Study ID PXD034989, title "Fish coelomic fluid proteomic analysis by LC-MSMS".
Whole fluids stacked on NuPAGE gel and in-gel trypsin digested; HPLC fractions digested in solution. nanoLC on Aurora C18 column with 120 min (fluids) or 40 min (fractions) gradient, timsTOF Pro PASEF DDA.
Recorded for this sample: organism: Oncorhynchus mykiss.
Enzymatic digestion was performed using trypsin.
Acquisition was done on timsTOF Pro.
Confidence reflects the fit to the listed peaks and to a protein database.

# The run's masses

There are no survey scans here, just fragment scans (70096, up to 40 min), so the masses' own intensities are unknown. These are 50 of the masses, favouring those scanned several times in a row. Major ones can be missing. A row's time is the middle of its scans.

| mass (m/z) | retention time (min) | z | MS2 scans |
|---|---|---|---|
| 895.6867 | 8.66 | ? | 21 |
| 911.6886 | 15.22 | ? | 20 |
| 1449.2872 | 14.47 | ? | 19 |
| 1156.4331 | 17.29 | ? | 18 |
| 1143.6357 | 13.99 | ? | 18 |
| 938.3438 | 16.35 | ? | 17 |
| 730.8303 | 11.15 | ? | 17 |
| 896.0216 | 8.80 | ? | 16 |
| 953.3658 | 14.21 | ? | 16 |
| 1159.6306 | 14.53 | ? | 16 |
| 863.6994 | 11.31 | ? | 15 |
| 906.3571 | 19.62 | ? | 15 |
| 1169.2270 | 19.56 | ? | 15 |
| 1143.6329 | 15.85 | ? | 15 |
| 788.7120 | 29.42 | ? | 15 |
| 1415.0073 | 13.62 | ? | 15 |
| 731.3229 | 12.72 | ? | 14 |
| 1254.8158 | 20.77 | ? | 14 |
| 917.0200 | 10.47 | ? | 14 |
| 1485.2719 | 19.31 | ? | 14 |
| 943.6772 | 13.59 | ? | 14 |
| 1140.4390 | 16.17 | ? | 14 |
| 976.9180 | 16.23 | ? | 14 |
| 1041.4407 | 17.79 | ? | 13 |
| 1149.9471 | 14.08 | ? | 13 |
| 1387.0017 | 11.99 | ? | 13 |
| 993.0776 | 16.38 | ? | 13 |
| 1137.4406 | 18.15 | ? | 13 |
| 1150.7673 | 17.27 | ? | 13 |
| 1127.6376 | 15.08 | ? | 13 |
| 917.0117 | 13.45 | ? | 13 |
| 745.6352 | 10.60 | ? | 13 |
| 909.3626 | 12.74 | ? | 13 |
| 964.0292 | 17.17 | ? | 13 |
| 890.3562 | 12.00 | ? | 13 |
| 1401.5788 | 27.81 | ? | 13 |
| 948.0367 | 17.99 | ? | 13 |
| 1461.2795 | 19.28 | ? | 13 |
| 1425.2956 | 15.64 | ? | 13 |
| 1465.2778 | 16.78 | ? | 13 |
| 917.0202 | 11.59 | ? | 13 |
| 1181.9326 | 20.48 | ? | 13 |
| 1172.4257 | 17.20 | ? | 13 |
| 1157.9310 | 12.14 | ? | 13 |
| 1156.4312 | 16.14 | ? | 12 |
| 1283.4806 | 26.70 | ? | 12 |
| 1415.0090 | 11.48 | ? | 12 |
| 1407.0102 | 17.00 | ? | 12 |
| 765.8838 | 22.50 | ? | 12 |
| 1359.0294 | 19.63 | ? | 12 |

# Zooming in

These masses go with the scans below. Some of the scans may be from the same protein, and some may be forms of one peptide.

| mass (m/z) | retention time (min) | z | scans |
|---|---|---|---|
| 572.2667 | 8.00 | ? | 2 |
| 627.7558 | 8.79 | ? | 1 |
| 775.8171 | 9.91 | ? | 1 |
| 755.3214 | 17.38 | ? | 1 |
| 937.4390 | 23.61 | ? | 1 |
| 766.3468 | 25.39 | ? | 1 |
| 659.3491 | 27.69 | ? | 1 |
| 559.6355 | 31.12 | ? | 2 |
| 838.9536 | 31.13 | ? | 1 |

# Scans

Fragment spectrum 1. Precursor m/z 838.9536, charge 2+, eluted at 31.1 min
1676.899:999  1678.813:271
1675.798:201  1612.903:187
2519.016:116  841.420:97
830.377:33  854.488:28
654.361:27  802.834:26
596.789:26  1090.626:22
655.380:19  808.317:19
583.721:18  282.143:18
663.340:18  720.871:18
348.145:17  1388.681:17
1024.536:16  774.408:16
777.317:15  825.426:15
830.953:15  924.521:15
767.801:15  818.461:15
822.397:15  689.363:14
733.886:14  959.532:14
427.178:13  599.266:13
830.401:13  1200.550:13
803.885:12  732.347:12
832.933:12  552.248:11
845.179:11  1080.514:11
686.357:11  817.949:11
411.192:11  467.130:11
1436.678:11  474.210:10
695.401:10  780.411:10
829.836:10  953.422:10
Labelled peaks: 654.361 -> y(5) | 854.488 -> y(7) +SL | 1090.626 -> y(9) +VH | 474.210 -> b(4) | 686.357 -> b(6) +IV | 959.532 -> b(9)-CH4SO | 1676.899 -> p
Best match: TPM[+15.9949]QIVHSLPPWVR [0.90]
Source protein: Inter-alpha-trypsin inhibitor heavy chain 2 (LOC110500126, A0A8C7QZ36, Oncorhynchus mykiss)

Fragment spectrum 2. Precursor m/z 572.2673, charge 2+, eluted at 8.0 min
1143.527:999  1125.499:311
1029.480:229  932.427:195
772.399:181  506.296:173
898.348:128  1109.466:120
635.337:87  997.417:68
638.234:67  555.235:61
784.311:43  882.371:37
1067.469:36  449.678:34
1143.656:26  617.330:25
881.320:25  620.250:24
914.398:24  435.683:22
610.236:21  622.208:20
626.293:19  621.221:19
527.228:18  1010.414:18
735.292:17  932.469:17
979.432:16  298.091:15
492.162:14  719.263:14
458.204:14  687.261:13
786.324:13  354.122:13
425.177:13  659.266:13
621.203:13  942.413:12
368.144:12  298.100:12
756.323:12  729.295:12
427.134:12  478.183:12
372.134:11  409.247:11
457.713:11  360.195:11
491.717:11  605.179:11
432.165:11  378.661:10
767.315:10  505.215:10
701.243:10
Labelled peaks: 409.247 -> y(3) +YVK | 506.296 -> y(4) +P | 635.337 -> y(5) +E | 772.399 -> y(6) +H | 932.427 -> y(7) +C[+57.0215] | 1029.480 -> y(8) +P | 372.134 -> b(3) +NPC[+57.0215] | 638.234 -> b(5) +HE | 735.292 -> b(6) +P | 368.144 -> b(6)²⁺ | 898.348 -> b(7) +Y | 449.678 -> b(7)²⁺ | 997.417 -> b(8) +V | 617.330 -> y(5)-H2O | 457.713 -> y(7)-H2O²⁺ | 458.204 -> y(7)-NH3²⁺ | 354.122 -> b(3)-H2O | 492.162 -> b(4)-NH3 | 621.203 -> b(5)-NH3 | 881.320 -> b(7)-NH3 | 610.236 -> a(5) | 1143.527 -> p | 784.311 -> int. PC[+57.0215]HEPY
Best match: NPC[+57.0215]HEPYVK [0.99]
Source protein: EGF-like domain-containing protein (A0A8C7SNR4, Oncorhynchus mykiss)

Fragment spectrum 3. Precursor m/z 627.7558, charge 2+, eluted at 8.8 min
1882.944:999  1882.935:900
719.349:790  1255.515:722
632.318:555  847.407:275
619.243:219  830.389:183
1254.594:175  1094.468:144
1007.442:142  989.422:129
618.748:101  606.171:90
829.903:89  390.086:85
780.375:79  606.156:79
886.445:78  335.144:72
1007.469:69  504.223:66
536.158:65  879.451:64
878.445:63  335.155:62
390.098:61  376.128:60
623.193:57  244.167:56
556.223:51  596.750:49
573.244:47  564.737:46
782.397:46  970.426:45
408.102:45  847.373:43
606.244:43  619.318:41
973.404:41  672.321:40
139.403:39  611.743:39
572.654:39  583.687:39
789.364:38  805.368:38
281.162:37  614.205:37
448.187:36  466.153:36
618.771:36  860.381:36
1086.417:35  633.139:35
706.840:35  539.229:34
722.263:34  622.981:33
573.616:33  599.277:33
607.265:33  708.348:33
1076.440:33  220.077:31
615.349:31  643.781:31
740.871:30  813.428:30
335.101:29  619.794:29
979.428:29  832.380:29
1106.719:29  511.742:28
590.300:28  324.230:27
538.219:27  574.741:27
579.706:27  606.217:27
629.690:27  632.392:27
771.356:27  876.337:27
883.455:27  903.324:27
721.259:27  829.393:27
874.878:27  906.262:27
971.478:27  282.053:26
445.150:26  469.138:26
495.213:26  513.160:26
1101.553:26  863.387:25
Labelled peaks: 632.318 -> y(5) | 719.349 -> y(6) +S | 847.407 -> y(7) +Q | 1007.442 -> y(8) +C[+57.0215] | 504.223 -> y(8)²⁺ | 1094.468 -> y(9) +S | 408.102 -> b(3) +C[+57.0215]SC[+57.0215] | 536.158 -> b(4) +Q | 623.193 -> b(5) +S | 829.393 -> y(7)-H2O | 830.389 -> y(7)-NH3 | 989.422 -> y(8)-H2O | 495.213 -> y(8)-H2O²⁺ | 539.229 -> y(9)-NH3²⁺ | 390.086 -> b(3)-H2O | 606.171 -> b(5)-NH3 | 903.324 -> b(8)-NH3 | 220.077 -> a(2) | 618.748 -> p-H2O²⁺ | 619.243 -> p-NH3²⁺ | 376.128 -> int. SC[+57.0215]Q
Best match: C[+57.0215]SC[+57.0215]QSPTVC[+57.0215]R [0.99]
Source protein: EGF-like domain-containing protein (A0A8C7SNR4, Oncorhynchus mykiss)

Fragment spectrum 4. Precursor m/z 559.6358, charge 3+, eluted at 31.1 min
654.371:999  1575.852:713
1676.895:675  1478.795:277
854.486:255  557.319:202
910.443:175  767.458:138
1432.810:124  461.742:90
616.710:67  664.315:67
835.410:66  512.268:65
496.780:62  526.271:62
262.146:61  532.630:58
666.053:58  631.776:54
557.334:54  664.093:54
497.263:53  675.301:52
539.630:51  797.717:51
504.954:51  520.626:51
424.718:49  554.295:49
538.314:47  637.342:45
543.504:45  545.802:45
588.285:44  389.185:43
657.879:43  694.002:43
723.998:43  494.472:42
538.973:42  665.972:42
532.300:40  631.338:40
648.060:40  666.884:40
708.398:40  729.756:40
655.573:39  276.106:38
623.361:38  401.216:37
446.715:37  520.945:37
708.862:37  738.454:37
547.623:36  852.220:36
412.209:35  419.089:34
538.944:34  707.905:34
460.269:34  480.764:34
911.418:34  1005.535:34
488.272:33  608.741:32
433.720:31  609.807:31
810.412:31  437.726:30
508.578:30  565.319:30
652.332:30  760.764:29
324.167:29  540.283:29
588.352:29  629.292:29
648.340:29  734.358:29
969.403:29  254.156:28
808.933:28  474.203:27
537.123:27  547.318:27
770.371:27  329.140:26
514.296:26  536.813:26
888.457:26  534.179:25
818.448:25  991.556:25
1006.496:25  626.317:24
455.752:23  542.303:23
Same neutral mass as scan 1, at another charge and at about the same time. Recurring here: that scan's b(4), y(5) and y(7).
Labelled peaks: 460.269 -> y(3) +WVR | 557.319 -> y(4) +P | 654.371 -> y(5) +P | 767.458 -> y(6) +L | 854.486 -> y(7) +S | 991.556 -> y(8) +H | 545.802 -> y(9)²⁺ +V | 1478.795 -> y(12) +M[+15.9949]QI | 1575.852 -> y(13) +P | 474.203 -> b(4) | 412.209 -> b(7)²⁺ +IVH | 910.443 -> b(8) +S | 512.268 -> b(9)²⁺ +L | 540.283 -> y(4)-NH3 | 637.342 -> y(5)-NH3 | 536.813 -> y(9)-H2O²⁺ | 657.879 -> y(11)-NH3²⁺ | 446.715 -> b(8)-H2O²⁺ | 1006.496 -> b(9)-NH3 | 1676.895 -> p | 324.167 -> int. VHS | 389.185 -> int. M[+15.9949]QI
Best match: TPM[+15.9949]QIVHSLPPWVR [0.99]
Source protein: Inter-alpha-trypsin inhibitor heavy chain 2 (LOC110500126, A0A8C7QZ36, Oncorhynchus mykiss)

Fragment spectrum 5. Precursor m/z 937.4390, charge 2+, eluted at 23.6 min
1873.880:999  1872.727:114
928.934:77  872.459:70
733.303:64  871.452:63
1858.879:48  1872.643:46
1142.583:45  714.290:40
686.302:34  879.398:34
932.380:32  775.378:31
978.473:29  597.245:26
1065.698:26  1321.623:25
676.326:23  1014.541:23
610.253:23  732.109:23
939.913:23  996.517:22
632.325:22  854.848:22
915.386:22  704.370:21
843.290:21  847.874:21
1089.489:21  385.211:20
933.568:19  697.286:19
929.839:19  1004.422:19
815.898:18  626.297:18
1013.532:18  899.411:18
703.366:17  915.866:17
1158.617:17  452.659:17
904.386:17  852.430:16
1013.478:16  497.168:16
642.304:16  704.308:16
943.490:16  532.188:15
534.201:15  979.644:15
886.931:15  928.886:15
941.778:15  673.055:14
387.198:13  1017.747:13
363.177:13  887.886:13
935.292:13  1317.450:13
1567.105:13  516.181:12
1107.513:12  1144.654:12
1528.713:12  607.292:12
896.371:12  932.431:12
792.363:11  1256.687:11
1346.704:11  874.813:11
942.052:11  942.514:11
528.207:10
Labelled peaks: 632.325 -> y(6) | 703.366 -> y(7) +A | 871.452 -> y(9) +PA | 1013.532 -> y(11) +AA | 1142.583 -> y(12) +E | 532.188 -> b(5) | 932.380 -> b(9) | 996.517 -> y(11)-NH3 | 714.290 -> b(7)-H2O | 904.386 -> a(9) | 928.934 -> p-NH3²⁺ | 872.459 -> y(9)+i
Best match: EGETDSIEAAPAAEGEVAK [0.90]
Source protein: MARCKS-like 1a (LOC110498002, A0A8C7SHG4, Oncorhynchus mykiss)

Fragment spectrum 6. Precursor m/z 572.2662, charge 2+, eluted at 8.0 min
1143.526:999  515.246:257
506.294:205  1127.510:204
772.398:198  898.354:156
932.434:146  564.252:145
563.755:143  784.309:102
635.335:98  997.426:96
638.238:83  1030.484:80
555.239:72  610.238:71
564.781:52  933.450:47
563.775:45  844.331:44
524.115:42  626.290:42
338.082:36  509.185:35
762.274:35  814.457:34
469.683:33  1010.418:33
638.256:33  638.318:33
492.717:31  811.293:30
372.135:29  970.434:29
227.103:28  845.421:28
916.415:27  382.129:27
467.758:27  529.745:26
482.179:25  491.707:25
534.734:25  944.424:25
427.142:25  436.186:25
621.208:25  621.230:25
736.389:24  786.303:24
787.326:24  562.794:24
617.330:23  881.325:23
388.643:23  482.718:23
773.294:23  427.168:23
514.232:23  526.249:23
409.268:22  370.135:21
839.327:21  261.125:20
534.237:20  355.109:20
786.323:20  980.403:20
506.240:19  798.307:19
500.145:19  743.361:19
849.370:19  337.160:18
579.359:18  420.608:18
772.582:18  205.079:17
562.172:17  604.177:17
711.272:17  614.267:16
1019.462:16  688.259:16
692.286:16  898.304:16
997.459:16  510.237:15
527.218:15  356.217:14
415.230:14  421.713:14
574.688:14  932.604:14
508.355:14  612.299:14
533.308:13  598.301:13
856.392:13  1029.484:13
Same precursor as scan 2 and at about the same time. The peaks in common include scan 2's b(5), b(7), b(8), y(4), y(5), y(6), y(7) and y(8).
Labelled peaks: 506.294 -> y(4) | 635.335 -> y(5) +E | 772.398 -> y(6) +H | 932.434 -> y(7) +C[+57.0215] | 1029.484 -> y(8) +P | 515.246 -> y(8)²⁺ | 372.135 -> b(3) +NPC[+57.0215] | 638.238 -> b(5) +HE | 898.354 -> b(7) +PY | 997.426 -> b(8) +V | 617.330 -> y(5)-H2O | 506.240 -> y(8)-H2O²⁺ | 355.109 -> b(3)-NH3 | 621.208 -> b(5)-NH3 | 881.325 -> b(7)-NH3 | 980.403 -> b(8)-NH3 | 610.238 -> a(5) | 563.755 -> p-NH3²⁺ | 1143.526 -> p | 427.142 -> int. C[+57.0215]HE | 784.309 -> int. PC[+57.0215]HEPY | 564.252 -> p-NH3²⁺+i
Best match: NPC[+57.0215]HEPYVK [0.99]
Source protein: EGF-like domain-containing protein (A0A8C7SNR4, Oncorhynchus mykiss)

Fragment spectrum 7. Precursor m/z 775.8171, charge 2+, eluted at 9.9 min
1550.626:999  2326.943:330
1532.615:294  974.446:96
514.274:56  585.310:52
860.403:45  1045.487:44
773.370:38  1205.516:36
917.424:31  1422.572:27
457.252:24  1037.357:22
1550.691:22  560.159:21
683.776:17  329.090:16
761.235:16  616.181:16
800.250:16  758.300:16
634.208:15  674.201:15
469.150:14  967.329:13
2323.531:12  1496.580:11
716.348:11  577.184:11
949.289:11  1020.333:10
Labelled peaks: 457.252 -> y(4) | 514.274 -> y(5) +G | 585.310 -> y(6) +A | 716.348 -> y(7) +M | 773.370 -> y(8) +G | 860.403 -> y(9) +S | 917.424 -> y(10) +G | 974.446 -> y(11) +G | 1045.487 -> y(12) +A | 1205.516 -> y(13) +C[+57.0215] | 1422.572 -> y(15) +GC[+57.0215] | 577.184 -> b(5) | 634.208 -> b(6) +G | 1037.357 -> b(11) | 329.090 -> b(3)-NH3 | 560.159 -> b(5)-NH3 | 674.201 -> b(7)-NH3 | 761.235 -> b(8)-NH3 | 949.289 -> b(10)-NH3 | 1020.333 -> b(11)-NH3 | 1550.626 -> p
Best match: QGC[+57.0215]C[+57.0215]AGGSGMAGPGQR [0.99]
Source protein: Inter-alpha-trypsin inhibitor heavy chain 2 (LOC110500126, A0A8C7QZ36, Oncorhynchus mykiss)

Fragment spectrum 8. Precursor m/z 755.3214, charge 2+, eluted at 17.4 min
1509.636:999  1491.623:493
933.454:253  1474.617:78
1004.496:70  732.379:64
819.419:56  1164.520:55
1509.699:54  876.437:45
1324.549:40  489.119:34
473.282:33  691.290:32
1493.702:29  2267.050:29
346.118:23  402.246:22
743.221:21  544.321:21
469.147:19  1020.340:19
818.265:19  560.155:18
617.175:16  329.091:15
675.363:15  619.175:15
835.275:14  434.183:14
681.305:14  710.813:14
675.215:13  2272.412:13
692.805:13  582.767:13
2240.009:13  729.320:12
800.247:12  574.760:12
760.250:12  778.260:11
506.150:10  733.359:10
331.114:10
Labelled peaks: 402.246 -> y(4) | 473.282 -> y(5) +A | 544.321 -> y(6) +A | 675.363 -> y(7) +M | 732.379 -> y(8) +G | 819.419 -> y(9) +S | 876.437 -> y(10) +G | 933.454 -> y(11) +G | 1004.496 -> y(12) +A | 1164.520 -> y(13) +C[+57.0215] | 582.767 -> y(13)²⁺ | 1324.549 -> y(14) +C[+57.0215] | 691.290 -> y(15)²⁺ +G | 346.118 -> b(3) +QGC[+57.0215] | 506.150 -> b(4) +C[+57.0215] | 778.260 -> b(8) | 835.275 -> b(9) +G | 329.091 -> b(3)-NH3 | 489.119 -> b(4)-NH3 | 560.155 -> b(5)-NH3 | 617.175 -> b(6)-NH3 | 760.250 -> b(8)-H2O | 818.265 -> b(9)-NH3 | 1020.340 -> b(11)-NH3 | 1509.636 -> p
Best match: QGC[+57.0215]C[+57.0215]AGGSGMAALGGR [0.99]
Source protein: a variant or close relative of Inter-alpha-trypsin inhibitor heavy chain 2 (LOC110500126, A0A8C7QZ36, Oncorhynchus mykiss)

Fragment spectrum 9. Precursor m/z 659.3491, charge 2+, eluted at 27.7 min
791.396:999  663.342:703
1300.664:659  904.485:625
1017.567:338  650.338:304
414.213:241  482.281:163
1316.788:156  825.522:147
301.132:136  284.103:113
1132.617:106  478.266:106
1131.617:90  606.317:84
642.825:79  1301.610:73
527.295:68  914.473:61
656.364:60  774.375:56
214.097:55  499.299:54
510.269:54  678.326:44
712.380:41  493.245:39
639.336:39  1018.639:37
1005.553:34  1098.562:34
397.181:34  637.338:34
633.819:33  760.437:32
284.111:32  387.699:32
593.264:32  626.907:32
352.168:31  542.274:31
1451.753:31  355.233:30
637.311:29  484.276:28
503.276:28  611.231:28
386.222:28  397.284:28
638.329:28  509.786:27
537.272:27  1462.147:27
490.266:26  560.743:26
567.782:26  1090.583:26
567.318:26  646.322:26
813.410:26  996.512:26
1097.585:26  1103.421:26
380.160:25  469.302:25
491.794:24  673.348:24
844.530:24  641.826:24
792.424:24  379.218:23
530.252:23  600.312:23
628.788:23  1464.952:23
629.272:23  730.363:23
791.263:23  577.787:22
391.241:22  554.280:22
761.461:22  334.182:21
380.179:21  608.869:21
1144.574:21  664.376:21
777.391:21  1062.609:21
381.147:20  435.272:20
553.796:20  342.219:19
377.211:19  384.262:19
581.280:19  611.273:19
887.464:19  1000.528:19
Labelled peaks: 377.211 -> y(3) +TTR | 478.266 -> y(4) +T | 606.317 -> y(5) +Q | 663.342 -> y(6) +G | 791.396 -> y(7) +Q | 904.485 -> y(8) +L | 1017.567 -> y(9) +L | 1131.617 -> y(10) +N | 301.132 -> b(2) +WN | 414.213 -> b(3) +L | 527.295 -> b(4) +L | 712.380 -> b(6) +QG | 646.322 -> y(6)-NH3 | 774.375 -> y(7)-NH3 | 887.464 -> y(8)-NH3 | 1000.528 -> y(9)-NH3 | 284.103 -> b(2)-NH3 | 397.181 -> b(3)-NH3 | 510.269 -> b(4)-NH3 | 637.338 -> b(5)-H2O | 638.329 -> b(5)-NH3 | 386.222 -> a(3) | 499.299 -> a(4) | 650.338 -> p-H2O²⁺ | 355.233 -> int. LLQ | 1132.617 -> y(10)+i
Best match: WNLLQGQTTTR [0.99]
Source protein: Keratin 5 (A0A8C7UKQ5, Oncorhynchus mykiss) (or a close relative)

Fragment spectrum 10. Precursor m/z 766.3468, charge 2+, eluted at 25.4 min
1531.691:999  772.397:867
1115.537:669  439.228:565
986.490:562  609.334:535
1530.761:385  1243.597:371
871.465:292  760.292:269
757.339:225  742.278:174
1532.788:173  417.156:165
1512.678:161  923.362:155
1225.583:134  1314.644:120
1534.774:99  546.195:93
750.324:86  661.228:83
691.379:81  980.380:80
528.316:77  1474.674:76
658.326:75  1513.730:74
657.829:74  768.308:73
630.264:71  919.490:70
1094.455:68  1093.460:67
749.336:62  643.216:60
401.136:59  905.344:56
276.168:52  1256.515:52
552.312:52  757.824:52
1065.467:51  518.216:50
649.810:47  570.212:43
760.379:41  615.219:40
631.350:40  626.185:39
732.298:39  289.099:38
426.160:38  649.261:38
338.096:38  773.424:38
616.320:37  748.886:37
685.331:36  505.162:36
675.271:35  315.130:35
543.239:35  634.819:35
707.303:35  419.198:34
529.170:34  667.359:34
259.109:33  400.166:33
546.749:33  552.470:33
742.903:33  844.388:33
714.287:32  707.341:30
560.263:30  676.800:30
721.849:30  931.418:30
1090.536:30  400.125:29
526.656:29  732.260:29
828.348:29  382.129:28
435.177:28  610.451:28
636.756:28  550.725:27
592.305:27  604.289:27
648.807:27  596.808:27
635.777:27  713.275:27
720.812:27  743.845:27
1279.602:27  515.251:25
Labelled peaks: 276.168 -> y(2) +TR | 439.228 -> y(3) +Y | 552.312 -> y(4) +I | 609.334 -> y(5) +G | 772.397 -> y(6) +Y | 871.465 -> y(7) +V | 986.490 -> y(8) +D | 1115.537 -> y(9) +E | 1243.597 -> y(10) +Q | 1314.644 -> y(11) +A | 657.829 -> y(11)²⁺ | 1474.674 -> y(12) +C[+57.0215] | 289.099 -> b(3) +GC[+57.0215]A | 417.156 -> b(4) +Q | 546.195 -> b(5) +E | 661.228 -> b(6) +D | 760.292 -> b(7) +V | 923.362 -> b(8) +Y | 980.380 -> b(9) +G | 1093.460 -> b(10) +I | 1256.515 -> b(11) +Y | 592.305 -> y(5)-NH3 | 1225.583 -> y(10)-H2O | 648.807 -> y(11)-H2O²⁺ | 400.125 -> b(4)-NH3 | 529.170 -> b(5)-NH3 | 643.216 -> b(6)-H2O | 742.278 -> b(7)-H2O | 905.344 -> b(8)-H2O | 732.298 -> a(7) | 1065.467 -> a(10) | 757.339 -> p-H2O²⁺ | 757.824 -> p-NH3²⁺ | 1531.691 -> p | 658.326 -> y(11)²⁺+i | 1094.455 -> b(10)+i
Best match: GC[+57.0215]AQEDVYGIYTR [0.99]
Source protein: Coagulation factor VII, like (f7l, A0A8C7WGR3, Oncorhynchus mykiss)

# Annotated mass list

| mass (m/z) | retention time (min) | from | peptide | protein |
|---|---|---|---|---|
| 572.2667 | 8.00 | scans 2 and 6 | NPC[+57.0215]HEPYVK | EGF-like domain-containing protein (A0A8C7SNR4) |
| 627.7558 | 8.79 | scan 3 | C[+57.0215]SC[+57.0215]QSPTVC[+57.0215]R | EGF-like domain-containing protein (A0A8C7SNR4) |
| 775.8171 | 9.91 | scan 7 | QGC[+57.0215]C[+57.0215]AGGSGMAGPGQR | Inter-alpha-trypsin inhibitor heavy chain 2 (A0A8C7QZ36) |
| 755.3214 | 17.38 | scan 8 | QGC[+57.0215]C[+57.0215]AGGSGMAALGGR | a variant or close relative of Inter-alpha-trypsin inhibitor heavy chain 2 (A0A8C7QZ36) |
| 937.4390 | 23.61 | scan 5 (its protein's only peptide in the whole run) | EGETDSIEAAPAAEGEVAK | MARCKS-like 1a (A0A8C7SHG4) (rests on one peptide) |
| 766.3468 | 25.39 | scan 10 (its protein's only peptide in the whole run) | GC[+57.0215]AQEDVYGIYTR | f7l (rests on one peptide) |
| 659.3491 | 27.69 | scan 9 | WNLLQGQTTTR | Keratin 5 (A0A8C7UKQ5) (or a close relative) |
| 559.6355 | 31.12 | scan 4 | TPM[+15.9949]QIVHSLPPWVR | Inter-alpha-trypsin inhibitor heavy chain 2 (A0A8C7QZ36) |
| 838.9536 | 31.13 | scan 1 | TPM[+15.9949]QIVHSLPPWVR | Inter-alpha-trypsin inhibitor heavy chain 2 (A0A8C7QZ36) |

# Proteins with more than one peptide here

- Scans 1, 4, 7 and 8: 3 peptides of Inter-alpha-trypsin inhibitor heavy chain 2 (LOC110500126, A0A8C7QZ36, Oncorhynchus mykiss) or of its close relatives.
- Scans 2, 3 and 6: 2 peptides of EGF-like domain-containing protein (A0A8C7SNR4, Oncorhynchus mykiss). These scans cover residues 306-314 and 320-329 of its 435 residues.